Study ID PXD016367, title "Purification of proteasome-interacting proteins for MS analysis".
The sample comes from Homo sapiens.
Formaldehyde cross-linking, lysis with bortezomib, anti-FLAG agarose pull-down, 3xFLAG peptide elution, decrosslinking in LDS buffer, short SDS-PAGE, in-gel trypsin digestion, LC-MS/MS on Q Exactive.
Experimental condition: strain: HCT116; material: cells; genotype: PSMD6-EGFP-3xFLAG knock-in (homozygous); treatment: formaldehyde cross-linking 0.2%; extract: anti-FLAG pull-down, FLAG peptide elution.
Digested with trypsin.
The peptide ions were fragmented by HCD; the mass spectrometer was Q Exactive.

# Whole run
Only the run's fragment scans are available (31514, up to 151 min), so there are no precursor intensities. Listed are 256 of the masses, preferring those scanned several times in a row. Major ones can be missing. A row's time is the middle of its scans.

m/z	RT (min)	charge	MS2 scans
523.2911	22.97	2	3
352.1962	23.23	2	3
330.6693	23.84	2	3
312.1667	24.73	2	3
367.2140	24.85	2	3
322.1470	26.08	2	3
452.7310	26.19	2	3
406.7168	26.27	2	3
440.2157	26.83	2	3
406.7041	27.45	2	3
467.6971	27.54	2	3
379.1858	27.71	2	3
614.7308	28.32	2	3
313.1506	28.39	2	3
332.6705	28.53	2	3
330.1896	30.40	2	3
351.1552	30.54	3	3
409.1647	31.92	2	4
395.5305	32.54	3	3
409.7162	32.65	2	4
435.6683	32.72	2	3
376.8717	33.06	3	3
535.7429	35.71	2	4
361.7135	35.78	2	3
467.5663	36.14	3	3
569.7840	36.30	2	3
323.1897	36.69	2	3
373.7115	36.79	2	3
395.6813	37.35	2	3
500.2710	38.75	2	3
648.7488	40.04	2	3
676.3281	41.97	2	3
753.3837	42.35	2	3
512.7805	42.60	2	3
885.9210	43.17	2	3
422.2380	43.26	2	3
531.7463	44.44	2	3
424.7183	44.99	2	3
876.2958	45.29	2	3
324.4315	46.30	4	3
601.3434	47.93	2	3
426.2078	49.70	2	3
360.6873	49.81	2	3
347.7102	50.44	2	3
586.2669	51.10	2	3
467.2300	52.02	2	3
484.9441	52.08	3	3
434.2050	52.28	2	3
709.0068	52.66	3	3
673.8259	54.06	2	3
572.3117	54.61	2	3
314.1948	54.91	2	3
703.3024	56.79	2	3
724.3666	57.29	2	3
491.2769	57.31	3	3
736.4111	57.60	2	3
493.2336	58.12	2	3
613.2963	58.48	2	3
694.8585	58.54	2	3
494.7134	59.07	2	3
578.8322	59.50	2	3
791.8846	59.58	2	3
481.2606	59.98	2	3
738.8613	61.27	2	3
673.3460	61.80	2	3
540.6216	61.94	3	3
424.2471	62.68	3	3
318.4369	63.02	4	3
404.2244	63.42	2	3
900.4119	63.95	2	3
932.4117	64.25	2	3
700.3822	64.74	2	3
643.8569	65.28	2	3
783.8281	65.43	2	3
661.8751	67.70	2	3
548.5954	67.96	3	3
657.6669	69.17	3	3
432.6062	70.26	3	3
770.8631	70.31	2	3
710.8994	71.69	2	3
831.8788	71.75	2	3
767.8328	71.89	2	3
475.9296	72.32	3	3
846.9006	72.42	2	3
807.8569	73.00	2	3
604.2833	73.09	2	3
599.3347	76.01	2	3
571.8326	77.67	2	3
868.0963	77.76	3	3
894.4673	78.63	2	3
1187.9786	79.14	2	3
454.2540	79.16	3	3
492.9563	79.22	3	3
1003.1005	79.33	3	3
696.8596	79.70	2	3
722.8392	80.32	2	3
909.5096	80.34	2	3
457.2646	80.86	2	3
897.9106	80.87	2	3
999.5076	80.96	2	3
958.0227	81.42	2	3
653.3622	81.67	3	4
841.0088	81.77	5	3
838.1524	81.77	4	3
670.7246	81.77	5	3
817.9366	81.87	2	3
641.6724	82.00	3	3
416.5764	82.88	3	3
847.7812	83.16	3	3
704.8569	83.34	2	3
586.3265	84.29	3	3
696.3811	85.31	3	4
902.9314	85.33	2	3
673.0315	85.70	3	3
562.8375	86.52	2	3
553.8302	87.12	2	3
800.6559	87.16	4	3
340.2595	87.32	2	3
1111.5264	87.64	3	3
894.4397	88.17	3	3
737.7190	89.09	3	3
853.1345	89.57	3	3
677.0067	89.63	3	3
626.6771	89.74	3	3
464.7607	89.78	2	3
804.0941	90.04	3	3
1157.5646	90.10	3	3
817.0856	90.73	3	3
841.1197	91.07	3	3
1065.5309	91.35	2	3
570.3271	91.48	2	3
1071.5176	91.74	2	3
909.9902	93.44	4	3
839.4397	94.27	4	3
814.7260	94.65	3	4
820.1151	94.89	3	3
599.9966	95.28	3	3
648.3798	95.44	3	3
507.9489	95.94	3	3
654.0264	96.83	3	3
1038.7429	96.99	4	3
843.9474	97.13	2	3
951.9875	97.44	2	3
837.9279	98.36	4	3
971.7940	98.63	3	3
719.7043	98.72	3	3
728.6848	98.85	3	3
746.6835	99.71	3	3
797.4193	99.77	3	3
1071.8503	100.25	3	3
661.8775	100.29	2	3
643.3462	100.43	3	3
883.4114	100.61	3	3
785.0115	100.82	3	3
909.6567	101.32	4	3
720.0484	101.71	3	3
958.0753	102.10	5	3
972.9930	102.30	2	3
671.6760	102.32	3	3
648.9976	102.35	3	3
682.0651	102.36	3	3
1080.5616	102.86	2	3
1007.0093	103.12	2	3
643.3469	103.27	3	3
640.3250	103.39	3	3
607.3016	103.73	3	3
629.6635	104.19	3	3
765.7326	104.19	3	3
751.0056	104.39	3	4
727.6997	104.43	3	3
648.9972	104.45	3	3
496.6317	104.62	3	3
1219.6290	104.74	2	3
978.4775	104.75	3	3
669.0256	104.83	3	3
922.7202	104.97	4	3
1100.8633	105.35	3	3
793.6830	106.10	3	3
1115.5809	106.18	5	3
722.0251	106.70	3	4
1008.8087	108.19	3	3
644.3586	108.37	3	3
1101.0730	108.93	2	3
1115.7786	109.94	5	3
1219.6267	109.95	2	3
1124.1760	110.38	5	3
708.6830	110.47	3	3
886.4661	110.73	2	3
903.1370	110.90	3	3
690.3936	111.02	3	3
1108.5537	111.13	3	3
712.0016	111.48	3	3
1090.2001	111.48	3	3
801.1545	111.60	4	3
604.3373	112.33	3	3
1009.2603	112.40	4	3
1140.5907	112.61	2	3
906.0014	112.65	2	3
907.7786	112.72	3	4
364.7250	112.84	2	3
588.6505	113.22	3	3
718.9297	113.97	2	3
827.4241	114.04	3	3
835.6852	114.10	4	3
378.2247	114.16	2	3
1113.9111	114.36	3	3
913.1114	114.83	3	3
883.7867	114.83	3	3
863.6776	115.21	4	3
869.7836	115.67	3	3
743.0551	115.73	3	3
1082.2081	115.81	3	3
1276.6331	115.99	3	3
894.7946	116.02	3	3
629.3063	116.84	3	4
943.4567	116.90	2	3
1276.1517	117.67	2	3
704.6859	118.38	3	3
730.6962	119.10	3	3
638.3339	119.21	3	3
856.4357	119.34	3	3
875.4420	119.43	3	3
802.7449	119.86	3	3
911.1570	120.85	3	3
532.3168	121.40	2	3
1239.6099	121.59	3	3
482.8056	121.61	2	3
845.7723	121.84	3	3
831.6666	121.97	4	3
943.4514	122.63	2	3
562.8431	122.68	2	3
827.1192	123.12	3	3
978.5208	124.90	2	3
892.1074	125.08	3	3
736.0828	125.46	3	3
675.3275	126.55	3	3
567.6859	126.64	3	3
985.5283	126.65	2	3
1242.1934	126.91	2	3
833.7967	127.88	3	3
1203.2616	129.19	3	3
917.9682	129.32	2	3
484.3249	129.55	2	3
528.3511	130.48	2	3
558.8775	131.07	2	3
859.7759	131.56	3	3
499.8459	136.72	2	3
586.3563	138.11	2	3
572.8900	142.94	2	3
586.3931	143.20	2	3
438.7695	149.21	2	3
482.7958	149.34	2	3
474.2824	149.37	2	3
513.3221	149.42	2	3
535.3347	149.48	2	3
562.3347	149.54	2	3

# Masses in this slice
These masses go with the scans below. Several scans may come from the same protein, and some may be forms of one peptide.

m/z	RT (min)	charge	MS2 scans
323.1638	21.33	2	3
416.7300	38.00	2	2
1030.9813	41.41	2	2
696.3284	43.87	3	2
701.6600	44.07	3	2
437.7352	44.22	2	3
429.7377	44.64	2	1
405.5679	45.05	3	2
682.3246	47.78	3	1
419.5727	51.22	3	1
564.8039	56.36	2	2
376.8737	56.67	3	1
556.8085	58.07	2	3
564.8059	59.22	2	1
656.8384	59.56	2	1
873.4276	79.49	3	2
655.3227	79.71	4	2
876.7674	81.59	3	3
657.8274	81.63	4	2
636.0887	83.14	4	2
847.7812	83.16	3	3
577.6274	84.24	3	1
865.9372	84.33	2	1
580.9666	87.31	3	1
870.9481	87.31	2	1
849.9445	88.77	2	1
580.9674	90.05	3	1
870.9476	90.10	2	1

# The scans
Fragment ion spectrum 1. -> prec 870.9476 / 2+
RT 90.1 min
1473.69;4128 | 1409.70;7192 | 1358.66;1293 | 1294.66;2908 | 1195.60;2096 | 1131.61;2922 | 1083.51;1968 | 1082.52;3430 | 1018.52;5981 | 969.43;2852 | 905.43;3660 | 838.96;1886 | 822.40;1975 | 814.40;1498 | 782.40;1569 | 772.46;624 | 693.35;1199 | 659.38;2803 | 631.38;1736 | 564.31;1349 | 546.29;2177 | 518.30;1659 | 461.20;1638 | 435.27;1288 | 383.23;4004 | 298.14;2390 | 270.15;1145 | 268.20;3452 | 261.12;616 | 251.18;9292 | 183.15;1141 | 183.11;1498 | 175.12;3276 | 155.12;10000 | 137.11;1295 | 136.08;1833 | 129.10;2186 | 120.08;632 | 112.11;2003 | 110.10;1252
Peptide: (+26.02)-IKDYLLM(+15.99)EEEFIR
Probability: 0.80
From: 26S proteasome regulatory subunit 4 (PSMC1, P62191), if the peptide is right
Peaks accounted for:
ion	m/z
y1	175.12
y3	435.27
y4	564.31
y5	693.35
y6	822.40
y7	969.43
y8	1082.52
y9	1195.60
y10	1358.66
y11	1473.69
b2	268.20
b3	383.23
b4	546.29
b5	659.38
b6	772.46
y7-CH4SO	905.43
y8-CH4SO	1018.52
y9-CH4SO	1131.61
y10-CH4SO	1294.66
y11-CH4SO	1409.70
b2-NH3	251.18
a1	112.11
a4	518.30
a5	631.38
imm. F	120.08
imm. Y	136.08

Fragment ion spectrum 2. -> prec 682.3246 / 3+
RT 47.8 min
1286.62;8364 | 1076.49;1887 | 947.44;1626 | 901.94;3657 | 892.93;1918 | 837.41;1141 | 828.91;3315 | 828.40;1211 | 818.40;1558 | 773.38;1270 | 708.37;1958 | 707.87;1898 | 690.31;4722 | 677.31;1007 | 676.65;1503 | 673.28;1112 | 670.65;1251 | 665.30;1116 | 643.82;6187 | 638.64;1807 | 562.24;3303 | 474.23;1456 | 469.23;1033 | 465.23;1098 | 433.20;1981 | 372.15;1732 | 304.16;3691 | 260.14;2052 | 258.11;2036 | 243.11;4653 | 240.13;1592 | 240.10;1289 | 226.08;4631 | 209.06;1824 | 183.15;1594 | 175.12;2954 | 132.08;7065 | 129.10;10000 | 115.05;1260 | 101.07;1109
Peptide: NQEQMKPLEEKQEEER
Probability: 0.99
From: 26S proteasome regulatory subunit 4 (PSMC1, P62191)
Peaks accounted for:
ion	m/z
y1	175.12
y2	304.16
y3	433.20
y4	562.24
y5	690.31
y6	818.40
y7	947.44
y7^2	474.23
y8	1076.49
y10	1286.62
y10^2	643.82
y11^2	707.87
y12^2	773.38
y13^2	837.41
y14^2	901.94
b2	243.11
b3	372.15
y5-NH3	673.28
y7-H2O^2	465.23
y13-H2O^2	828.40
y13-NH3^2	828.91
y14-H2O^2	892.93
b2-NH3	226.08
prec-NH3^3	676.65
internal-QE-H2O	240.10
internal-QE	258.11
internal-MK	260.14
imm. Q	101.07
y11^2 M+1	708.37

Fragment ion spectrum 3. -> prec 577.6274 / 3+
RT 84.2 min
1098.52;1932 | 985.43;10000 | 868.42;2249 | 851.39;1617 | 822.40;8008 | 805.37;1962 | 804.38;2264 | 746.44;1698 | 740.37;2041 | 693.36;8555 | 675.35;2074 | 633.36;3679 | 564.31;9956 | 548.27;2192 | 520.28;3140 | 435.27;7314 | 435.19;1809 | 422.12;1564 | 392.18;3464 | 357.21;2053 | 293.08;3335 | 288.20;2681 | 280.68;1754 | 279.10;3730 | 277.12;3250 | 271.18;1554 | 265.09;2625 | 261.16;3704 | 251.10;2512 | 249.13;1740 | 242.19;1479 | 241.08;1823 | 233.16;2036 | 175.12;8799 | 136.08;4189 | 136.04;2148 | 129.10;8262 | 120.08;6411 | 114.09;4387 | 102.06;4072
Peptide: IKDYLLM(+31.99)EEEFIR
Probability: 0.90
From: 26S proteasome regulatory subunit 4 (PSMC1, P62191)
Peaks accounted for:
ion	m/z
y1	175.12
y2	288.20
y3	435.27
y4	564.31
y5	693.36
y6	822.40
y7	985.43
y8	1098.52
b2	242.19
b3	357.21
b4	520.28
b5	633.36
b6	746.44
y2-NH3	271.18
y5-H2O	675.35
y6-H2O	804.38
y6-NH3	805.37
internal-FI-CO	233.16
internal-LM(+31.99)-CO	249.13
internal-DY-CO	251.10
internal-FI	261.16
internal-M(+31.99)E-CO	265.09
internal-LM(+31.99)	277.12
internal-DY	279.10
internal-M(+31.99)E	293.08
internal-DYL	392.18
internal-M(+31.99)EE	422.12
imm. E	102.06
imm. F	120.08
imm. Y	136.08

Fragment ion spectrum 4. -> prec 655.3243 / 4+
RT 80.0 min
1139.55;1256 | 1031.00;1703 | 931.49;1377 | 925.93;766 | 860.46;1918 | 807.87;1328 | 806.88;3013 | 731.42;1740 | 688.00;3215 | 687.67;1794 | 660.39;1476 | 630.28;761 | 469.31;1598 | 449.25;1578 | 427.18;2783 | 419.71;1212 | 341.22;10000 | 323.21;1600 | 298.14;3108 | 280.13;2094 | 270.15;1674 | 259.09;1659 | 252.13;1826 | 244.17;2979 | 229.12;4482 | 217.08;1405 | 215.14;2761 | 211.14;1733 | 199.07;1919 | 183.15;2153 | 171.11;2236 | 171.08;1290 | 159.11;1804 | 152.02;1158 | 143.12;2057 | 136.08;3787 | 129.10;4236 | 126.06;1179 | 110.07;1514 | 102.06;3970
Peptide: ESVELPLTHPEYYEEM(+31.99)GIKPPK
Probability: 0.40
From: 26S proteasome regulatory subunit 4 (PSMC1, P62191), if the peptide is right
Peaks accounted for:
ion	m/z
y2	244.17
y3	341.22
y3^2	171.11
y4	469.31
y8	931.49
y13^2	806.88
y15^2	925.93
y17^2	1031.00
y17^3	687.67
b2	217.08
b19^2	1139.55
y1-H2O	129.10
y3-H2O	323.21
b2-H2O	199.07
b3-H2O	298.14
b4-H2O	427.18
a1	102.06
internal-LP-CO	183.15
internal-LP	211.14
internal-LT	215.14
internal-VE	229.12
internal-EE	259.09
internal-PLTH	449.25
imm. H	110.07
imm. Y	136.08
y17^3 M+1	688.00

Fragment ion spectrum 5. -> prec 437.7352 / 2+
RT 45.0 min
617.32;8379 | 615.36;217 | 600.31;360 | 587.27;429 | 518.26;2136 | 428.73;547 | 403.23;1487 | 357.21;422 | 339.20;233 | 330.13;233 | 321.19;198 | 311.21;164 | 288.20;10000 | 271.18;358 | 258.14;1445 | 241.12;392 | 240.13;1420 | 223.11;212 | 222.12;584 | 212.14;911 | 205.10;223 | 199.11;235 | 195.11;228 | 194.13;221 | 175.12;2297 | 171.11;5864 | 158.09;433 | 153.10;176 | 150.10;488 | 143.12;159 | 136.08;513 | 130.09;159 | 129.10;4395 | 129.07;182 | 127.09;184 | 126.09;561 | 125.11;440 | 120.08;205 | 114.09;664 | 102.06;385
Peptide: (+42.01)-SKVDDLR
Probability: 0.85
From: 26S proteasome regulatory subunit 4 (PSMC1, P62191)
Peaks accounted for:
ion	m/z
y1	175.12
y2	288.20
y3	403.23
y4	518.26
y5	617.32
b2	258.14
b3	357.21
b5	587.27
y1-NH3	158.09
y2-NH3	271.18
b2-H2O	240.13
b2-NH3	241.12
b3-H2O	339.20
a1	102.06
prec-H2O^2	428.73
internal-VDD	330.13

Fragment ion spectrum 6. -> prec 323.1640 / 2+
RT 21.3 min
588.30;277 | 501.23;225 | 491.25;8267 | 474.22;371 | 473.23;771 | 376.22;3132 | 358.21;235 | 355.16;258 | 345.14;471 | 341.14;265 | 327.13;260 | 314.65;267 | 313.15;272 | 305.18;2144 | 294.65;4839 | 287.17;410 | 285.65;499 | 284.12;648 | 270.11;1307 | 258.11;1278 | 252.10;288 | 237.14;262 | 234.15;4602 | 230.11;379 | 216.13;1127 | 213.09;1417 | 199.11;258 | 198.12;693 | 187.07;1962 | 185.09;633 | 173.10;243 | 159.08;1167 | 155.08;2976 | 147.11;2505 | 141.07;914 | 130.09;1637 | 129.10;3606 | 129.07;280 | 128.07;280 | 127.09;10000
Peptide: GPDAASK
Probability: 0.99
From: 26S proteasome regulatory subunit 4 (PSMC1, P62191)
Peaks accounted for:
ion	m/z
y1	147.11
y2	234.15
y3	305.18
y4	376.22
y5	491.25
y6	588.30
y6^2	294.65
b2	155.08
b3	270.11
b4	341.14
y1-H2O	129.10
y1-NH3	130.09
y2-H2O	216.13
y3-H2O	287.17
y4-H2O	358.21
y5-H2O	473.23
y5-NH3	474.22
y6-H2O^2	285.65
b3-H2O	252.10
a2	127.09
a4	313.15
prec-NH3^2	314.65
internal-AS	159.08
internal-PD-CO	185.09
internal-DA	187.07
internal-PD	213.09
internal-AAS	230.11
internal-DAA	258.11
internal-PDA	284.12
internal-DAAS	345.14
internal-PDAA	355.16

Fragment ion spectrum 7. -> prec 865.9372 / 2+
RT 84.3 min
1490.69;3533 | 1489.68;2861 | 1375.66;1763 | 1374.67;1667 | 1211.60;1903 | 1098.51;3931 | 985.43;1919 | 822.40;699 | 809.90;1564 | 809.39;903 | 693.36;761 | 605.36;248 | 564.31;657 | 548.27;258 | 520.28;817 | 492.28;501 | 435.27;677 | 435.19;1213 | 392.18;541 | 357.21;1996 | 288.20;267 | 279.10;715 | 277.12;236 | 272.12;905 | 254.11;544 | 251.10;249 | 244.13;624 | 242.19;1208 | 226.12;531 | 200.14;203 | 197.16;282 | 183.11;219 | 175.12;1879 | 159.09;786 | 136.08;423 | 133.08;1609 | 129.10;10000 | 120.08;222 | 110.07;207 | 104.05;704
The same neutral mass as scan 3, at another charge and at about the same time. Recurring here: that scan's y1, y2, y3, y4, y5, y6, y7 and y8.
Peptide: IKDYLLM(+31.99)EEEFIR
Probability: 0.90
From: 26S proteasome regulatory subunit 4 (PSMC1, P62191)
Peaks accounted for:
ion	m/z
y1	175.12
y2	288.20
y3	435.27
y4	564.31
y5	693.36
y6	822.40
y7	985.43
y8	1098.51
y9	1211.60
y10	1374.67
y11	1489.68
b2	242.19
b3	357.21
b4	520.28
a4	492.28
internal-KD	244.13
internal-DY-CO	251.10
internal-LM(+31.99)	277.12
internal-DY	279.10
internal-DYL	392.18
imm. F	120.08
imm. Y	136.08
y10 M+1	1375.66
y11 M+1	1490.69

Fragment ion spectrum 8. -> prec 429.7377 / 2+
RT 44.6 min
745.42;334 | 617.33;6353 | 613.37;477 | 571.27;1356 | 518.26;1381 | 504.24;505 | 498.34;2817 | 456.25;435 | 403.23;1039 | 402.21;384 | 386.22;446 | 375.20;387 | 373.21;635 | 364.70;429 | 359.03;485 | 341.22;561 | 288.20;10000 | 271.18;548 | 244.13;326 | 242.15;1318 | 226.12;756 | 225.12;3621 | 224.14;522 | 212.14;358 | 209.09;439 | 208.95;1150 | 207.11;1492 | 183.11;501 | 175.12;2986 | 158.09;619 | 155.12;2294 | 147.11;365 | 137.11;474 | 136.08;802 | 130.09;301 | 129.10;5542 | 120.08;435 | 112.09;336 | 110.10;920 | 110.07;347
Against scan 5, this peptide measures about 16.00 Da lighter. Recurring here: that scan's y1, y2, y3, y4 and y5. Shifted by that mass: that scan's b2 to 242.15, b3 to 341.22, b5 to 571.27.
Peptide: (+26.02)-SKVDDLR
Probability: 0.85
From: 26S proteasome regulatory subunit 4 (PSMC1, P62191)
Peaks accounted for:
ion	m/z
y1	175.12
y2	288.20
y3	403.23
y4	518.26
y5	617.33
y6	745.42
y6^2	373.21
b2	242.15
b3	341.22
b4	456.25
b5	571.27
y1-NH3	158.09
y2-NH3	271.18
y6-NH3^2	364.70
b2-H2O	224.14
b2-NH3	225.12
imm. R-NH3	112.09

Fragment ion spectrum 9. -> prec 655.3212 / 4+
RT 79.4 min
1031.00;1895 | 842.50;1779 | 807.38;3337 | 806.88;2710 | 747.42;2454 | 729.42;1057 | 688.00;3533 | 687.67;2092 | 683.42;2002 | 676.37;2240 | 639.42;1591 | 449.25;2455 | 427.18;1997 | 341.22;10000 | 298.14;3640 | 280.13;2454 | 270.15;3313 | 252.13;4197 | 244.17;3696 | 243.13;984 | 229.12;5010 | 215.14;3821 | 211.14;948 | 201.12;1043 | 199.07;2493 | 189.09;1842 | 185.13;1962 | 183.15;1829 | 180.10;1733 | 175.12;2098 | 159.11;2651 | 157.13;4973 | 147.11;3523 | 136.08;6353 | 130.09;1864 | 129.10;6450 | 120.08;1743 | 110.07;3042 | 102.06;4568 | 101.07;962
Peptide: ESVELPLTHPEYYEEM(+31.99)GIKPPK
Probability: 0.35
From: 26S proteasome regulatory subunit 4 (PSMC1, P62191), if the peptide is right
Peaks accounted for:
ion	m/z
y1	147.11
y2	244.17
y3	341.22
y6	639.42
y13^2	806.88
y17^2	1031.00
y17^3	687.67
y1-H2O	129.10
y1-NH3	130.09
b2-H2O	199.07
b3-H2O	298.14
b4-H2O	427.18
a1	102.06
a2	189.09
internal-LP-CO	183.15
internal-VE-CO	201.12
internal-LP	211.14
internal-LT	215.14
internal-VE	229.12
internal-EL	243.13
internal-PLTH	449.25
imm. H	110.07
imm. Y	136.08
y17^3 M+1	688.00
y13^2 M+1	807.38

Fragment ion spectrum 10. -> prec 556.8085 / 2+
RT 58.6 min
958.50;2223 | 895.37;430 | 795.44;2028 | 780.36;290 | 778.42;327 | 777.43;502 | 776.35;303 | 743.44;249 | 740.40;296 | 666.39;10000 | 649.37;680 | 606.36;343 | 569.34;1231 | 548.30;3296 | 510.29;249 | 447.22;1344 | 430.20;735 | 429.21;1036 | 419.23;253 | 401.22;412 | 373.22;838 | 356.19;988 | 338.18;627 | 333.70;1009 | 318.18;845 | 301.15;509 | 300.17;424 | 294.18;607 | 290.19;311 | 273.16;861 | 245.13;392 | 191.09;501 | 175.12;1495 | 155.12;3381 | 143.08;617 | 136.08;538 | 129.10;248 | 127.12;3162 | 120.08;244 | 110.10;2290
Peptide: (+26.02)-KYEPPVPTR
Probability: 0.90
From: 26S proteasome regulatory subunit 4 (PSMC1, P62191)
Peaks accounted for:
ion	m/z
y1	175.12
y3	373.22
y5	569.34
y6	666.39
y6^2	333.70
y7	795.44
y8	958.50
b1	155.12
b2	318.18
b3	447.22
b6	740.40
b7^2	419.23
y3-NH3	356.19
y6-NH3	649.37
y7-H2O	777.43
b2-H2O	300.17
b2-NH3	301.15
b3-H2O	429.21
b3-NH3	430.20
a1	127.12
a2	290.19
prec-NH3^2	548.30
internal-PPV	294.18
imm. Y	136.08

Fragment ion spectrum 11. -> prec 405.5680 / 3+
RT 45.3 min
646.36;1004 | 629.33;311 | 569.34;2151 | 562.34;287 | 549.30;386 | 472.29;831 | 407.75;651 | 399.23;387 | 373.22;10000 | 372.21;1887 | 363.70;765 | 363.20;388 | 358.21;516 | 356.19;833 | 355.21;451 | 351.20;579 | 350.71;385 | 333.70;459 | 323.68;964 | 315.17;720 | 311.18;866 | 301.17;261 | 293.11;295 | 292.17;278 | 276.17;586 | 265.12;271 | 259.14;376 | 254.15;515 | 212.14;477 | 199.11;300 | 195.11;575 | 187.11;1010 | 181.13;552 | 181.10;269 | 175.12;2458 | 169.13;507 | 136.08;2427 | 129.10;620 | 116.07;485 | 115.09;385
Compared with scan 10, the neutral mass is about 102.08 Da heavier. Recurring here: that scan's y1, y3, y5 and y6^2. Moved by the same mass: scan 10's b3 to 549.30 (b4 here).
Peptide: KKYEPPVPTR
Probability: 0.99
From: 26S proteasome regulatory subunit 4 (PSMC1, P62191)
Peaks accounted for:
ion	m/z
y1	175.12
y2	276.17
y3	373.22
y3^2	187.11
y4	472.29
y5	569.34
y6^2	333.70
b2^2	129.10
b4	549.30
b5	646.36
b5^2	323.68
b6^2	372.21
y2-NH3	259.14
y3-H2O	355.21
y3-NH3	356.19
b5-NH3	629.33
b5-NH3^2	315.17
b6-H2O^2	363.20
b6-NH3^2	363.70
internal-PT-H2O	181.10
internal-PP	195.11
internal-PT	199.11
internal-YE-CO	265.12
internal-KY	292.17
internal-YE	293.11
imm. Y	136.08

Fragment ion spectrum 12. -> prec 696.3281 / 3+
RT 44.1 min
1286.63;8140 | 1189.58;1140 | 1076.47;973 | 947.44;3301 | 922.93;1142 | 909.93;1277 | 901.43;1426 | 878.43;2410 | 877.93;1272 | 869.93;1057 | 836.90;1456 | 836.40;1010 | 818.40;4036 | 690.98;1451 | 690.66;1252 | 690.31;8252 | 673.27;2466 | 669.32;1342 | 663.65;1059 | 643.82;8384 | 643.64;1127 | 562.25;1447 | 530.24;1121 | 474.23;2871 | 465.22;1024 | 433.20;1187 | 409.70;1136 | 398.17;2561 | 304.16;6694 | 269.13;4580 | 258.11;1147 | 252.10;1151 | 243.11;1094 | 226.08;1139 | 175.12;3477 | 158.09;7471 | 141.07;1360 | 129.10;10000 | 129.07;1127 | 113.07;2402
Compared with scan 2, this peptide measures about 42.01 Da heavier. Recurring here: that scan's y4, y5, y6, y7, y7^2, y8, y10 and y10^2.
Peptide: (+26.02)-NQEQM(+15.99)KPLEEKQEEER
Probability: 0.90
From: 26S proteasome regulatory subunit 4 (PSMC1, P62191)
Peaks accounted for:
ion	m/z
y1	175.12
y2	304.16
y3	433.20
y4	562.25
y5	690.31
y6	818.40
y6^2	409.70
y7	947.44
y7^2	474.23
y8	1076.47
y9	1189.58
y10	1286.63
y10^2	643.82
y14^2	909.93
b1	141.07
b2	269.13
b3	398.17
y1-NH3	158.09
y5-NH3	673.27
y7-H2O^2	465.22
y13-H2O^2	836.40
y13-NH3^2	836.90
y14-CH4SO^2	877.93
y14-NH3^2	901.43
b2-NH3	252.10
a1	113.07
prec-NH3^3	690.66
internal-QE	258.11
y14-CH4SO^2 M+1	878.43

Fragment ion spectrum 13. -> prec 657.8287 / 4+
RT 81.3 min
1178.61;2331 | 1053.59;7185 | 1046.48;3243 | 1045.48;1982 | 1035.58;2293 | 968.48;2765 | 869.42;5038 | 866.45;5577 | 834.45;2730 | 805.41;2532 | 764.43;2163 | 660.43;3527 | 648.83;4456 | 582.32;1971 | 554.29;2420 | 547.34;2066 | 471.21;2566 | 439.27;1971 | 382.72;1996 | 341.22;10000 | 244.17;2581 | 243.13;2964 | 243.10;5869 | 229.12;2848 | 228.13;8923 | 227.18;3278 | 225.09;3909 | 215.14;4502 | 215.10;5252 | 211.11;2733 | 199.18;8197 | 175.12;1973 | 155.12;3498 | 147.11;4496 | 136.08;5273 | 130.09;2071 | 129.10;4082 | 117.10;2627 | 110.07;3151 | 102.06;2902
Peptide: (+26.02)-ESVELPLTHPEYYEEM(+15.99)GIKPPK
Probability: 0.35
From: 26S proteasome regulatory subunit 4 (PSMC1, P62191), if the peptide is right
Peaks accounted for:
ion	m/z
y1	147.11
y2	244.17
y3	341.22
b2	243.10
b4	471.21
y1-H2O	129.10
y1-NH3	130.09
b2-H2O	225.09
a2	215.10
imm. E	102.06
imm. H	110.07
imm. Y	136.08

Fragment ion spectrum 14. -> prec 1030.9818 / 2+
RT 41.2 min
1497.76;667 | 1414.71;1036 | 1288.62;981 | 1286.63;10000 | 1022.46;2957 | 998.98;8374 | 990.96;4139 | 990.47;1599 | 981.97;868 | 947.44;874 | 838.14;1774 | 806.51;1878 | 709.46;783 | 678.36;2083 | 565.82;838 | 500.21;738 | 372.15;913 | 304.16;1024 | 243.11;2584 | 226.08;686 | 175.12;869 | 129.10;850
Compared with scan 2, this peptide measures about 16.00 Da heavier. Shared peaks include scan 2's b2, b3, y1, y2, y7 and y10.
Peptide: NQEQM(+15.99)KPLEEKQEEER
Probability: 0.99
From: 26S proteasome regulatory subunit 4 (PSMC1, P62191)
Peaks accounted for:
ion	m/z
y1	175.12
y2	304.16
y7	947.44
y10	1286.63
y11	1414.71
b2	243.11
b3	372.15
b4	500.21
b2-NH3	226.08
prec-CH4SO^2	998.98
prec-NH3^2	1022.46

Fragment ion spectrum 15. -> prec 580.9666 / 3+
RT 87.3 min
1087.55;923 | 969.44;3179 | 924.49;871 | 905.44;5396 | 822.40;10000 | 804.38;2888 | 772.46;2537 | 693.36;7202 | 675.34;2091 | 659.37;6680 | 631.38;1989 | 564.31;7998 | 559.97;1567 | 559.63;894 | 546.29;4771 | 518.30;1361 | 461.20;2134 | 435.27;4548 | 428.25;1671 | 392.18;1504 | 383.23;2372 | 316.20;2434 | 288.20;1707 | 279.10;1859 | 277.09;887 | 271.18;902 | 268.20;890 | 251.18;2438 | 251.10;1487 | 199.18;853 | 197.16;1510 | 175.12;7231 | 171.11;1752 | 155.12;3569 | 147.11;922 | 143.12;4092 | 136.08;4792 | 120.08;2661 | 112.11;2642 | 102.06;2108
Relative to scan 3, the neutral mass is about 10.02 Da heavier. Shared peaks include that scan's y1, y2, y3, y4, y5 and y6.
Peptide: (+26.02)-IKDYLLM(+15.99)EEEFIR
Probability: 0.90
From: 26S proteasome regulatory subunit 4 (PSMC1, P62191)
Peaks accounted for:
ion	m/z
y1	175.12
y2	288.20
y3	435.27
y4	564.31
y5	693.36
y6	822.40
y7	969.44
b2	268.20
b3	383.23
b4	546.29
b5	659.37
b6	772.46
y2-NH3	271.18
y5-H2O	675.34
y6-H2O	804.38
y7-CH4SO	905.44
b2-NH3	251.18
a1	112.11
a4	518.30
a5	631.38
prec-CH4SO^3	559.63
internal-DY-CO	251.10
internal-M(+15.99)E	277.09
internal-DY	279.10
internal-DYL	392.18
imm. E	102.06
imm. F	120.08
imm. Y	136.08
prec-CH4SO^3 M+1	559.97

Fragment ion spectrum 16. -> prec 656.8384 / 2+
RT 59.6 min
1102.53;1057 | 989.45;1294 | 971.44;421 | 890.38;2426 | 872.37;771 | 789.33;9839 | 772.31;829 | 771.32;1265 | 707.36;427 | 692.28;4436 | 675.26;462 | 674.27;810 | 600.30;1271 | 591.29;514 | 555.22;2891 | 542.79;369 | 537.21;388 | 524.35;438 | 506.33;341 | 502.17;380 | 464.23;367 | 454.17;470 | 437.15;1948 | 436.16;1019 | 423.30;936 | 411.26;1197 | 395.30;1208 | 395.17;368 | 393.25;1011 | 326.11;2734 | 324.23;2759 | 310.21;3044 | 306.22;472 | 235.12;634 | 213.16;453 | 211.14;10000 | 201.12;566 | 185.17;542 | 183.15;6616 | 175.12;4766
Peptide: LPLVTPHTQC(+47.98)R
Probability: 0.90
From: 26S proteasome regulatory subunit 4 (PSMC1, P62191)
Peaks accounted for:
ion	m/z
y1	175.12
y2	326.11
y3	454.17
y4	555.22
y5	692.28
y6	789.33
y6^2	395.17
y7	890.38
y8	989.45
y9	1102.53
y10^2	600.30
b2	211.14
b3	324.23
b4	423.30
b5	524.35
y3-H2O	436.16
y3-NH3	437.15
y4-H2O	537.21
y5-H2O	674.27
y6-H2O	771.32
y6-NH3	772.31
y7-H2O	872.37
y8-H2O	971.44
y10-H2O^2	591.29
b3-H2O	306.22
b5-H2O	506.33
a2	183.15
a4	395.30
internal-LV-CO	185.17
internal-VT	201.12
internal-LV	213.16
internal-PH	235.12
internal-PLV	310.21
internal-PLVT	411.26
internal-PHTQ	464.23

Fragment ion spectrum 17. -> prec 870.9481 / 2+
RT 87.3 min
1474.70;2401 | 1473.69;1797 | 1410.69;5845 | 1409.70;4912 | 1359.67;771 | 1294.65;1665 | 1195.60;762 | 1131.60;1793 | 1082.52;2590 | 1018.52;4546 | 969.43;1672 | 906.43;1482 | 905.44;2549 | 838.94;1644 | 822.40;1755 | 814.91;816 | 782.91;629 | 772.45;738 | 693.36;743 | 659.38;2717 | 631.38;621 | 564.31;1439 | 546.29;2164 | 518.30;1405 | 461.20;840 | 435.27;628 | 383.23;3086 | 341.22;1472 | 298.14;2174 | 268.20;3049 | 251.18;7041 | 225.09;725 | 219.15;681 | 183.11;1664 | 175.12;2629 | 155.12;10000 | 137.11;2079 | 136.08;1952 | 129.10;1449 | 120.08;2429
Same neutral mass as scan 15, at another charge and at about the same time. Recurring here: that scan's b5, b6, y1, y3, y4, y5, y6 and y7.
Peptide: (+26.02)-IKDYLLM(+15.99)EEEFIR
Probability: 0.85
From: 26S proteasome regulatory subunit 4 (PSMC1, P62191)
Peaks accounted for:
ion	m/z
y1	175.12
y3	435.27
y4	564.31
y5	693.36
y6	822.40
y7	969.43
y8	1082.52
y9	1195.60
y11	1473.69
b2	268.20
b3	383.23
b4	546.29
b5	659.38
b6	772.45
y7-CH4SO	905.44
y8-CH4SO	1018.52
y9-CH4SO	1131.60
b2-NH3	251.18
a4	518.30
a5	631.38
prec-CH4SO^2	838.94
imm. F	120.08
imm. Y	136.08
y11 M+1	1474.70

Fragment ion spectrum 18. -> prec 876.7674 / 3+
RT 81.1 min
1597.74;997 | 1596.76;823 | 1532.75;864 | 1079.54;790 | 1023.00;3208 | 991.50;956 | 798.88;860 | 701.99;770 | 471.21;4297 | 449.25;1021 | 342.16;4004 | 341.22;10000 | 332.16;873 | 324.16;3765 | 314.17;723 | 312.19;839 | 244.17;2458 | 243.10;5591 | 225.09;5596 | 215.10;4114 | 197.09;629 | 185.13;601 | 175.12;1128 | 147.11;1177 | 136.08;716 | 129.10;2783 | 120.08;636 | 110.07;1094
Peptide: (+26.02)-ESVELPLTHPEYYEEM(+15.99)GIKPPK
Probability: 0.40
From: 26S proteasome regulatory subunit 4 (PSMC1, P62191), if the peptide is right
Peaks accounted for:
ion	m/z
y1	147.11
y2	244.17
y3	341.22
y13	1596.76
y13^2	798.88
y17^2	1023.00
y18^2	1079.54
b2	243.10
b3	342.16
b4	471.21
y1-H2O	129.10
y8-H2O^2	449.25
b2-H2O	225.09
b3-H2O	324.16
a2	215.10
a3	314.17
internal-PLT	312.19
imm. H	110.07
imm. Y	136.08

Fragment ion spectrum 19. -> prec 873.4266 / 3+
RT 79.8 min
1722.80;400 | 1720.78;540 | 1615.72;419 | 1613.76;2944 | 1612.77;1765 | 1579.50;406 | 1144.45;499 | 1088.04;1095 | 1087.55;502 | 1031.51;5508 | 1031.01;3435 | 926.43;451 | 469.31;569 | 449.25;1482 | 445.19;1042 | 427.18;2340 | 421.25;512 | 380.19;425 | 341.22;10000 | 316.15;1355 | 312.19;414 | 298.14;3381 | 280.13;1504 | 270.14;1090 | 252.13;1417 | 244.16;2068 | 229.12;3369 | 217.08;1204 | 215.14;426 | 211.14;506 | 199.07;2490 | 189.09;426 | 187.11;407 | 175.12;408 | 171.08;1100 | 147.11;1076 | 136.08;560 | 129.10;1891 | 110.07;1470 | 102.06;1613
Peptide: ESVELPLTHPEYYEEM(+31.99)GIKPPK
Probability: 0.35
From: 26S proteasome regulatory subunit 4 (PSMC1, P62191), if the peptide is right
Peaks accounted for:
ion	m/z
y1	147.11
y2	244.16
y3	341.22
y4	469.31
y13	1612.77
y17^2	1031.01
y18^2	1087.55
b2	217.08
b3	316.15
b4	445.19
y1-H2O	129.10
b2-H2O	199.07
b3-H2O	298.14
b4-H2O	427.18
a1	102.06
a2	189.09
internal-SV	187.11
internal-LP	211.14
internal-LT	215.14
internal-VE	229.12
internal-PLT	312.19
internal-PLTH	449.25
imm. H	110.07
imm. Y	136.08
y17^2 M+1	1031.51
y13 M+1	1613.76

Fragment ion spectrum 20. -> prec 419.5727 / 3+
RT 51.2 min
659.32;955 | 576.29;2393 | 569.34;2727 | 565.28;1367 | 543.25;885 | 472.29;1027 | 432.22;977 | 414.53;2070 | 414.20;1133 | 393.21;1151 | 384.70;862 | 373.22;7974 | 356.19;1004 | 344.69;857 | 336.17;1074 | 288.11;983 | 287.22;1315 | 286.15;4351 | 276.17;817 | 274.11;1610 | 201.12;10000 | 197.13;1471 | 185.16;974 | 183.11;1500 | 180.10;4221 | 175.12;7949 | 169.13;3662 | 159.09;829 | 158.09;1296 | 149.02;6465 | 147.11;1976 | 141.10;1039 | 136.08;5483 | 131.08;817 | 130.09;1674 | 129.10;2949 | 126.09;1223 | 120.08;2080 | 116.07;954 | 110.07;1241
Peptide: (+42.01)-KKYEPPVPTR
Probability: 0.25
Lower-ranked matches: KK(+42.01)YEPPVPTR (prob. 0.10)
From: 26S proteasome regulatory subunit 4 (PSMC1, P62191), if the peptide is right
Peaks accounted for under the best match:
ion	m/z
y1	175.12
y2	276.17
y3	373.22
y4	472.29
y5	569.34
b5^2	344.69
b6^2	393.21
y1-NH3	158.09
y3-NH3	356.19
b2-H2O^2	141.10
b5-NH3^2	336.17
b6-NH3^2	384.70
imm. Y	136.08

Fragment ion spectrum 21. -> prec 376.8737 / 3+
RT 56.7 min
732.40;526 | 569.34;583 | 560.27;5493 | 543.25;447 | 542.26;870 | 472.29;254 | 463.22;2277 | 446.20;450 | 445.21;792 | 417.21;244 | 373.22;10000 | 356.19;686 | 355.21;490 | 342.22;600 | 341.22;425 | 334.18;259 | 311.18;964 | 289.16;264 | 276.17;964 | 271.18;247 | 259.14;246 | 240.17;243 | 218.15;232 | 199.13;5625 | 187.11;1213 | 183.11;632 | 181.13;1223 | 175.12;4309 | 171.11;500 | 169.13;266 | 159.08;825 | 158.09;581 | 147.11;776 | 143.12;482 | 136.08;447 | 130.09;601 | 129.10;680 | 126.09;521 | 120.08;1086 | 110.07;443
Compared with scan 10, the neutral mass is about 16.00 Da heavier. Shared peaks include scan 10's y1, y3 and y5. Shifted by that mass: scan 10's b1 to 171.11, b2 to 334.18, b3 to 463.22.
Peptide: (+42.01)-KYEPPVPTR
Probability: 0.85
From: 26S proteasome regulatory subunit 4 (PSMC1, P62191)
Peaks accounted for:
ion	m/z
y1	175.12
y2	276.17
y3	373.22
y3^2	187.11
y4	472.29
y5	569.34
b1	171.11
b2	334.18
b3	463.22
b4	560.27
y1-NH3	158.09
y2-NH3	259.14
y3-H2O	355.21
y3-NH3	356.19
b2-NH3^2	159.08
b3-H2O	445.21
b3-NH3	446.20
b4-H2O	542.26
a1	143.12
imm. Y	136.08

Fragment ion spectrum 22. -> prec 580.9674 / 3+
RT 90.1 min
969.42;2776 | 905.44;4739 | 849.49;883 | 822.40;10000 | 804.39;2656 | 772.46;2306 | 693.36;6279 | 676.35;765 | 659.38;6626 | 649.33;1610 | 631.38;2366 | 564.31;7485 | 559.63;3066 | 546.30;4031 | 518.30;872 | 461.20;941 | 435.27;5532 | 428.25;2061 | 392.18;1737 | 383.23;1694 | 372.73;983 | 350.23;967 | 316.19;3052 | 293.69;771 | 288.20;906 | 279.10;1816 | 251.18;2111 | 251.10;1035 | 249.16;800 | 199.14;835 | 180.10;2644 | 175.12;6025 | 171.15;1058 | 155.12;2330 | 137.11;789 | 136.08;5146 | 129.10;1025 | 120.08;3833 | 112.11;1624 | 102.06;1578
The same neutral mass as scan 17, in a different charge state, but 3 min later. Shared peaks include scan 17's b5, b6, y1, y3, y4, y5, y6 and y7.
Peptide: (+26.02)-IKDYLLM(+15.99)EEEFIR
Probability: 0.90
From: 26S proteasome regulatory subunit 4 (PSMC1, P62191)
Peaks accounted for:
ion	m/z
y1	175.12
y2	288.20
y3	435.27
y4	564.31
y5	693.36
y6	822.40
y7	969.42
b3	383.23
b4	546.30
b5	659.38
b6	772.46
y6-H2O	804.39
y7-CH4SO	905.44
b2-NH3	251.18
a1	112.11
a4	518.30
a5	631.38
prec-CH4SO^3	559.63
internal-DY-CO	251.10
internal-DY	279.10
internal-DYL	392.18
imm. E	102.06
imm. F	120.08
imm. Y	136.08

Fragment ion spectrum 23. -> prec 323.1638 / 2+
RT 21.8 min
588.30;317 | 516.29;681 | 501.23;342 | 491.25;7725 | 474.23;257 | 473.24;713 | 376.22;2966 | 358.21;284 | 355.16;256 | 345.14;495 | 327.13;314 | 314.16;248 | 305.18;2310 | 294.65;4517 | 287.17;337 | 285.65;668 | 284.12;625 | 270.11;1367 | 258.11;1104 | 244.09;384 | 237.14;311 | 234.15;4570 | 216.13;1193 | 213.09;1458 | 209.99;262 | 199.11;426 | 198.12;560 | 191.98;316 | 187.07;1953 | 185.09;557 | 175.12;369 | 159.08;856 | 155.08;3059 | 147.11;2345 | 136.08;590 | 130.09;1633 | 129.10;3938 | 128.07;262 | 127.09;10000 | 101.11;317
Same precursor as scan 6. The peaks in common include that scan's b3, y1, y2, y3, y4, y5, y6 and y6^2.
Peptide: GPDAASK
Probability: 0.99
From: 26S proteasome regulatory subunit 4 (PSMC1, P62191)
Peaks accounted for:
ion	m/z
y1	147.11
y2	234.15
y3	305.18
y4	376.22
y5	491.25
y6	588.30
y6^2	294.65
b2	155.08
b3	270.11
y1-H2O	129.10
y1-NH3	130.09
y2-H2O	216.13
y3-H2O	287.17
y4-H2O	358.21
y5-H2O	473.24
y6-H2O^2	285.65
a2	127.09
prec-H2O^2	314.16
internal-AS	159.08
internal-PD-CO	185.09
internal-DA	187.07
internal-PD	213.09
internal-DAA	258.11
internal-PDA	284.12
internal-DAAS	345.14
internal-PDAA	355.16
imm. K	101.11

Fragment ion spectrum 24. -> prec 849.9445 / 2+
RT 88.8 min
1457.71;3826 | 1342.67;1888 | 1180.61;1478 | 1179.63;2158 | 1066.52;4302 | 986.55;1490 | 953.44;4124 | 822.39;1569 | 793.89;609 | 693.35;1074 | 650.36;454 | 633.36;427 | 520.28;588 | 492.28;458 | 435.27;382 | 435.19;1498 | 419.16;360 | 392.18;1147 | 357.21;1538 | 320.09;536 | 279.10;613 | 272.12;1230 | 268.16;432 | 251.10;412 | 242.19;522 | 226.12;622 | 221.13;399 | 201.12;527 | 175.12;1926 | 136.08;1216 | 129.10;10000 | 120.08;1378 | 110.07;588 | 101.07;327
Relative to scan 7, this peptide measures about 31.99 Da lighter. Recurring here: that scan's b2, b3, b4, y1, y3, y5 and y6. Moved by the same mass: that scan's y7 to 953.44, y8 to 1066.52, y9 to 1179.63, y10 to 1342.67, y11 to 1457.71.
Peptide: IKDYLLMEEEFIR
Probability: 0.99
From: 26S proteasome regulatory subunit 4 (PSMC1, P62191)
Peaks accounted for:
ion	m/z
y1	175.12
y3	435.27
y5	693.35
y6	822.39
y7	953.44
y8	1066.52
y9	1179.63
y10	1342.67
y11	1457.71
b2	242.19
b3	357.21
b4	520.28
b5	633.36
a4	492.28
internal-DY-CO	251.10
internal-DY	279.10
internal-DYL	392.18
imm. F	120.08
imm. Y	136.08

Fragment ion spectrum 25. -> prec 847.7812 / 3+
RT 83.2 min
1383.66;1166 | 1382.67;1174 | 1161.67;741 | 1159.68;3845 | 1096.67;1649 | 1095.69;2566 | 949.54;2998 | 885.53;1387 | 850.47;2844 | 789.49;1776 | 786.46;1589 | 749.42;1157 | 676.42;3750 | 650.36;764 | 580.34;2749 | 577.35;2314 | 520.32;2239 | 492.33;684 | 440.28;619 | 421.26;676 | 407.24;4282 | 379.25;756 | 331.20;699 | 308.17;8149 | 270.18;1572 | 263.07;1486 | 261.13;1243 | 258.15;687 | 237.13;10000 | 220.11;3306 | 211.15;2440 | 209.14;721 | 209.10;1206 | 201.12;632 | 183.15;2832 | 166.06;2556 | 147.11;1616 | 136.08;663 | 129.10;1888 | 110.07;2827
Peptide: VHAVIGVLM(+15.99)DDTDPLVTVM(+15.99)KVEK
Probability: 0.99
From: 26S proteasome regulatory subunit 4 (PSMC1, P62191)
Peaks accounted for:
ion	m/z
y1	147.11
y5	650.36
y6	749.42
y7	850.47
y8	949.54
y10	1159.68
y10^2	580.34
b2	237.13
b3	308.17
b4	407.24
b5	520.32
b6	577.35
b7	676.42
b8	789.49
b13	1382.67
y1-H2O	129.10
y2-H2O	258.15
y8-CH4SO	885.53
a2	209.14
a4	379.25
a5	492.33
internal-PL-CO	183.15
internal-VT	201.12
internal-HA	209.10
internal-PL	211.15
internal-LM(+15.99)	261.13
internal-M(+15.99)D	263.07
internal-VIG	270.18
internal-HAVI	421.26
imm. H	110.07

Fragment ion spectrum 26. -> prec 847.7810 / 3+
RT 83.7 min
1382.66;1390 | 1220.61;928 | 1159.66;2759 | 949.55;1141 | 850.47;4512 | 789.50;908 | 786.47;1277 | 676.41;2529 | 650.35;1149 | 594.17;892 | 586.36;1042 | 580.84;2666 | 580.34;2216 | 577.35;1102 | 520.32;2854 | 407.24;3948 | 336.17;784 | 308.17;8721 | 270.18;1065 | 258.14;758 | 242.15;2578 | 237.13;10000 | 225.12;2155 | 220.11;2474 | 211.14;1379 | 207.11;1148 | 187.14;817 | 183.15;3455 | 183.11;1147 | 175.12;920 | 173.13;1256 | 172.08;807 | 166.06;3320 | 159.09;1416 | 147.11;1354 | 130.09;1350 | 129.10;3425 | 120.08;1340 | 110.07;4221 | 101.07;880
The same precursor as scan 25. Shared peaks include that scan's b8, b13, y1, y5, y7, y8, y10 and y10^2.
Peptide: VHAVIGVLM(+15.99)DDTDPLVTVM(+15.99)KVEK
Probability: 0.99
From: 26S proteasome regulatory subunit 4 (PSMC1, P62191)
Peaks accounted for:
ion	m/z
y1	147.11
y5	650.35
y7	850.47
y8	949.55
y10	1159.66
y10^2	580.34
b2	237.13
b3	308.17
b4	407.24
b5	520.32
b6	577.35
b7	676.41
b8	789.50
b13	1382.66
y1-H2O	129.10
y1-NH3	130.09
y2-H2O	258.14
y5-CH4SO	586.36
y7-CH4SO	786.47
internal-PL-CO	183.15
internal-PL	211.14
internal-VIG	270.18
imm. H	110.07
y10^2 M+1	580.84

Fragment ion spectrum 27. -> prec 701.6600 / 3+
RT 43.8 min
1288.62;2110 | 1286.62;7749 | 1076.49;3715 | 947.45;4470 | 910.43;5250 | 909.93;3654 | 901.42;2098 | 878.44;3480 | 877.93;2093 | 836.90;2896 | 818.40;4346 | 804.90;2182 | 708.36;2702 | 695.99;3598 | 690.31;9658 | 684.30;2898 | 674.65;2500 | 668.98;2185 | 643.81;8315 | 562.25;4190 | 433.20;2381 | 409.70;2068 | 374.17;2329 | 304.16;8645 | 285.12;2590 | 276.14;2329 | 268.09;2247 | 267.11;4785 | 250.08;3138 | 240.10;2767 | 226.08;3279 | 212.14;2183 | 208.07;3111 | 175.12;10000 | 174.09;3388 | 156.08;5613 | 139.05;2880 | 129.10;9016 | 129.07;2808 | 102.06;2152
Relative to scan 14, this peptide measures about 42.01 Da heavier. The peaks in common include scan 14's y1, y2, y7 and y10. Shifted by that mass: scan 14's b2 to 285.12.
Peptide: (+42.01)-NQEQM(+15.99)KPLEEKQEEER
Probability: 0.85
From: 26S proteasome regulatory subunit 4 (PSMC1, P62191)
Peaks accounted for:
ion	m/z
y1	175.12
y2	304.16
y3	433.20
y4	562.25
y5	690.31
y6	818.40
y6^2	409.70
y7	947.45
y8	1076.49
y10	1286.62
y10^2	643.81
y14^2	909.93
b2	285.12
y13-NH3^2	836.90
y14-CH4SO^2	877.93
y14-NH3^2	901.42
b2-H2O	267.11
b2-NH3	268.09
a1	129.07
prec-NH3^3	695.99
internal-M(+15.99)K	276.14
imm. E	102.06
y14^2 M+1	910.43

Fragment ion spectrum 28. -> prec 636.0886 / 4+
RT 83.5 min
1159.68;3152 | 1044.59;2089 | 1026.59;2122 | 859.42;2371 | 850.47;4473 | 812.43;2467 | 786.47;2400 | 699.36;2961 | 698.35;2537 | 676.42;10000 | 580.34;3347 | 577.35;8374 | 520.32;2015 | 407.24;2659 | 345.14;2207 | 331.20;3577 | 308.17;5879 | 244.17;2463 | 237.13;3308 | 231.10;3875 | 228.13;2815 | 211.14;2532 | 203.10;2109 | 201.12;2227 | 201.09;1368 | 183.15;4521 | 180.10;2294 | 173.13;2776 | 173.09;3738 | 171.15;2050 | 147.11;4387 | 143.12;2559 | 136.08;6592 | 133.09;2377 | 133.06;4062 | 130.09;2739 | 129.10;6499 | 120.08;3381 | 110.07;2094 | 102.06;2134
Same neutral mass as scan 25, in a different charge state and at about the same time. Recurring here: scan 25's b4, b5, b6, b7, y1, y7, y10 and y10^2.
Peptide: VHAVIGVLM(+15.99)DDTDPLVTVM(+15.99)KVEK
Probability: 0.90
From: 26S proteasome regulatory subunit 4 (PSMC1, P62191)
Peaks accounted for:
ion	m/z
y1	147.11
y7	850.47
y10	1159.68
y10^2	580.34
b2	237.13
b3	308.17
b4	407.24
b5	520.32
b6	577.35
b7	676.42
y1-H2O	129.10
y1-NH3	130.09
y7-CH4SO	786.47
internal-VT-CO	173.13
internal-PL-CO	183.15
internal-VT	201.12
internal-PL	211.14
imm. E	102.06
imm. H	110.07

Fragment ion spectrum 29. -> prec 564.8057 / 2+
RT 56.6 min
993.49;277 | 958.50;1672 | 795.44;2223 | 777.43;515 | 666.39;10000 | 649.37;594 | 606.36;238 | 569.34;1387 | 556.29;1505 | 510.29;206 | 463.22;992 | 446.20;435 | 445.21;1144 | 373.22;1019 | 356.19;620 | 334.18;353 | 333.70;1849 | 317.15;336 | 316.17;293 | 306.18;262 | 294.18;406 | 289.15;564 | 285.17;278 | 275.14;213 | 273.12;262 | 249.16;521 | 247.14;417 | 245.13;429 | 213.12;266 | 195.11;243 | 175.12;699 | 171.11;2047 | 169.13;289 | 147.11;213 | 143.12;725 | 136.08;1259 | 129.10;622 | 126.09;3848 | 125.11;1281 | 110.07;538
The same neutral mass as scan 21, at another charge and at about the same time. Shared peaks include that scan's b1, b2, b3, y1, y3 and y5.
Peptide: (+42.01)-KYEPPVPTR
Probability: 0.90
From: 26S proteasome regulatory subunit 4 (PSMC1, P62191)
Peaks accounted for:
ion	m/z
y1	175.12
y3	373.22
y5	569.34
y5^2	285.17
y6	666.39
y6^2	333.70
y7	795.44
y8	958.50
b1	171.11
b2	334.18
b3	463.22
y3-NH3	356.19
y6-NH3	649.37
y7-H2O	777.43
b2-H2O	316.17
b2-NH3	317.15
b3-H2O	445.21
a1	143.12
a2	306.18
prec-NH3^2	556.29
internal-PP	195.11
internal-PPV	294.18
imm. Y	136.08

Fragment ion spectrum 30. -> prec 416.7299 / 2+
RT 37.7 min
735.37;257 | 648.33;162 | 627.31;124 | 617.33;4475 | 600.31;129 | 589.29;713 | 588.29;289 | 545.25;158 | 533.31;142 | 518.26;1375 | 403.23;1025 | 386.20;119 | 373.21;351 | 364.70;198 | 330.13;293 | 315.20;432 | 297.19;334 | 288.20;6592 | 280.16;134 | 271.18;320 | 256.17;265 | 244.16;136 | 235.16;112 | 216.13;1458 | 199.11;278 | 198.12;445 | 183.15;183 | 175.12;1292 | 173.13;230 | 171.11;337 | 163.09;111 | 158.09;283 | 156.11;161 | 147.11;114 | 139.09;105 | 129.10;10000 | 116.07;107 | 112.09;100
Against scan 8, the neutral mass is about 26.02 Da lighter. Shared peaks include scan 8's y1, y2, y3, y4, y5 and y6^2. Shifted by that mass: scan 8's b2 to 216.13, b3 to 315.20, b5 to 545.25.
Peptide: SKVDDLR
Probability: 0.99
From: 26S proteasome regulatory subunit 4 (PSMC1, P62191)
Peaks accounted for:
ion	m/z
y1	175.12
y2	288.20
y3	403.23
y4	518.26
y5	617.33
y6^2	373.21
b2	216.13
b3	315.20
b5	545.25
y1-NH3	158.09
y2-NH3	271.18
y3-NH3	386.20
y5-NH3	600.31
y6-NH3^2	364.70
b2-H2O	198.12
b2-NH3	199.11
b3-H2O	297.19
internal-VDD	330.13
imm. R-NH3	112.09

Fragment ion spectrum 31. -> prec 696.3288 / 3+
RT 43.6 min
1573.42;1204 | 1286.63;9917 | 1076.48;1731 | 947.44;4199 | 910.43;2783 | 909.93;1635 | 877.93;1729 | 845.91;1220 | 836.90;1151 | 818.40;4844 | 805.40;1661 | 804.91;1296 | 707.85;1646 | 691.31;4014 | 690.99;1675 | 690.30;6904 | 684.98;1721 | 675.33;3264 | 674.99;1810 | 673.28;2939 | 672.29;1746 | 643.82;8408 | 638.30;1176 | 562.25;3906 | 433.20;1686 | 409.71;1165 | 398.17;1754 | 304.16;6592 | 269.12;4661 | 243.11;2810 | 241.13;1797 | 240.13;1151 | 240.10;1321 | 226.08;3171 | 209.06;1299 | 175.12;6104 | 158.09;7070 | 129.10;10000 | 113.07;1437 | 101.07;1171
The same precursor as scan 12. Recurring here: that scan's y5, y6, y6^2, y7, y8, y10, y10^2 and y14^2.
Peptide: (+26.02)-NQEQM(+15.99)KPLEEKQEEER
Probability: 0.90
From: 26S proteasome regulatory subunit 4 (PSMC1, P62191)
Peaks accounted for:
ion	m/z
y1	175.12
y2	304.16
y3	433.20
y4	562.25
y5	690.30
y6	818.40
y6^2	409.71
y7	947.44
y8	1076.48
y10	1286.63
y10^2	643.82
y11^2	707.85
y14^2	909.93
b2	269.12
b3	398.17
y1-NH3	158.09
y5-H2O	672.29
y5-NH3	673.28
y13-NH3^2	836.90
y14-CH4SO^2	877.93
a1	113.07
a2	241.13
prec-CH4SO^3	674.99
imm. Q	101.07
prec-CH4SO^3 M+1	675.33
y14^2 M+1	910.43

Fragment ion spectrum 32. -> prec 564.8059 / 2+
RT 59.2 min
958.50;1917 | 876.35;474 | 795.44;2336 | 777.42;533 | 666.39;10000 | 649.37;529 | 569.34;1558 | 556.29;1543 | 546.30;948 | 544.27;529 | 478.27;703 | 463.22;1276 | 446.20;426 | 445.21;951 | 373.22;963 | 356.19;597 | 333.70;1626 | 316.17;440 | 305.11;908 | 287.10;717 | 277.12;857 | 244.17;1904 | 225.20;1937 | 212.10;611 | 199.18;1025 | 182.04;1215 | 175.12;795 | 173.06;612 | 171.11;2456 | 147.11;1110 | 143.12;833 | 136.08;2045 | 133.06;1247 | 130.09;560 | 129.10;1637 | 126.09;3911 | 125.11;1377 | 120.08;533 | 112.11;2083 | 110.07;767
The same precursor as scan 29, but 3 min later. Shared peaks include scan 29's b3, y1, y3, y5, y6, y6^2, y7 and y8.
Peptide: (+42.01)-KYEPPVPTR
Probability: 0.90
From: 26S proteasome regulatory subunit 4 (PSMC1, P62191)
Peaks accounted for:
ion	m/z
y1	175.12
y3	373.22
y5	569.34
y6	666.39
y6^2	333.70
y7	795.44
y8	958.50
b1	171.11
b3	463.22
y3-NH3	356.19
y6-NH3	649.37
y7-H2O	777.42
b2-H2O	316.17
b3-H2O	445.21
a1	143.12
prec-NH3^2	556.29
imm. Y	136.08

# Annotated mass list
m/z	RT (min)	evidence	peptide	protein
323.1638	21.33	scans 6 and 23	GPDAASK	PSMC1
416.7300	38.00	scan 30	SKVDDLR	PSMC1
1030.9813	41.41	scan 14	NQEQM(+15.99)KPLEEKQEEER	PSMC1
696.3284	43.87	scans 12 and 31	(+26.02)-NQEQM(+15.99)KPLEEKQEEER	PSMC1
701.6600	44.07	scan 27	(+42.01)-NQEQM(+15.99)KPLEEKQEEER	PSMC1
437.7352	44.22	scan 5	(+42.01)-SKVDDLR	PSMC1
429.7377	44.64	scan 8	(+26.02)-SKVDDLR	PSMC1
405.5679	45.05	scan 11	KKYEPPVPTR	PSMC1
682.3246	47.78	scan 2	NQEQMKPLEEKQEEER	PSMC1
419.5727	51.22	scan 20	(+42.01)-KKYEPPVPTR (only a guess)	PSMC1, if the peptide is right
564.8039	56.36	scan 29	(+42.01)-KYEPPVPTR	PSMC1
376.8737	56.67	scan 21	(+42.01)-KYEPPVPTR	PSMC1
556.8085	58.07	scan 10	(+26.02)-KYEPPVPTR	PSMC1
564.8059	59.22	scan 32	(+42.01)-KYEPPVPTR	PSMC1
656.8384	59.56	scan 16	LPLVTPHTQC(+47.98)R	PSMC1
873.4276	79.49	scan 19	ESVELPLTHPEYYEEM(+31.99)GIKPPK (only a guess)	PSMC1, if the peptide is right
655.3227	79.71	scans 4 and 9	ESVELPLTHPEYYEEM(+31.99)GIKPPK (only a guess)	PSMC1, if the peptide is right
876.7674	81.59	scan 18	(+26.02)-ESVELPLTHPEYYEEM(+15.99)GIKPPK (only a guess)	PSMC1, if the peptide is right
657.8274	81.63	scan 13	(+26.02)-ESVELPLTHPEYYEEM(+15.99)GIKPPK (only a guess)	PSMC1, if the peptide is right
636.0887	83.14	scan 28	VHAVIGVLM(+15.99)DDTDPLVTVM(+15.99)KVEK	PSMC1
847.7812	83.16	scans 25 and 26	VHAVIGVLM(+15.99)DDTDPLVTVM(+15.99)KVEK	PSMC1
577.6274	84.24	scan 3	IKDYLLM(+31.99)EEEFIR	PSMC1
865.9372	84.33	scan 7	IKDYLLM(+31.99)EEEFIR	PSMC1
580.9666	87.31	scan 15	(+26.02)-IKDYLLM(+15.99)EEEFIR	PSMC1
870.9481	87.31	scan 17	(+26.02)-IKDYLLM(+15.99)EEEFIR	PSMC1
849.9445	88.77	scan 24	IKDYLLMEEEFIR	PSMC1
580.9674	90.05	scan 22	(+26.02)-IKDYLLM(+15.99)EEEFIR	PSMC1
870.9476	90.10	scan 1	(+26.02)-IKDYLLM(+15.99)EEEFIR (uncertain)	PSMC1, if the peptide is right

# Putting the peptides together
- Scans 2, 3, 5, 6, 7, 8, 10, 11, 12, 14, 15, 16, 17, 21, 22, 23, 24, 25, 26, 27, 28, 29, 30, 31 and 32: 8 peptides of 26S proteasome regulatory subunit 4 (PSMC1, P62191). These scans cover residues 23-32, 42-59, 68-103 and 156-178 of its 440 residues. Scans 1, 4, 9, 13, 18, 19 and 20 may belong here too.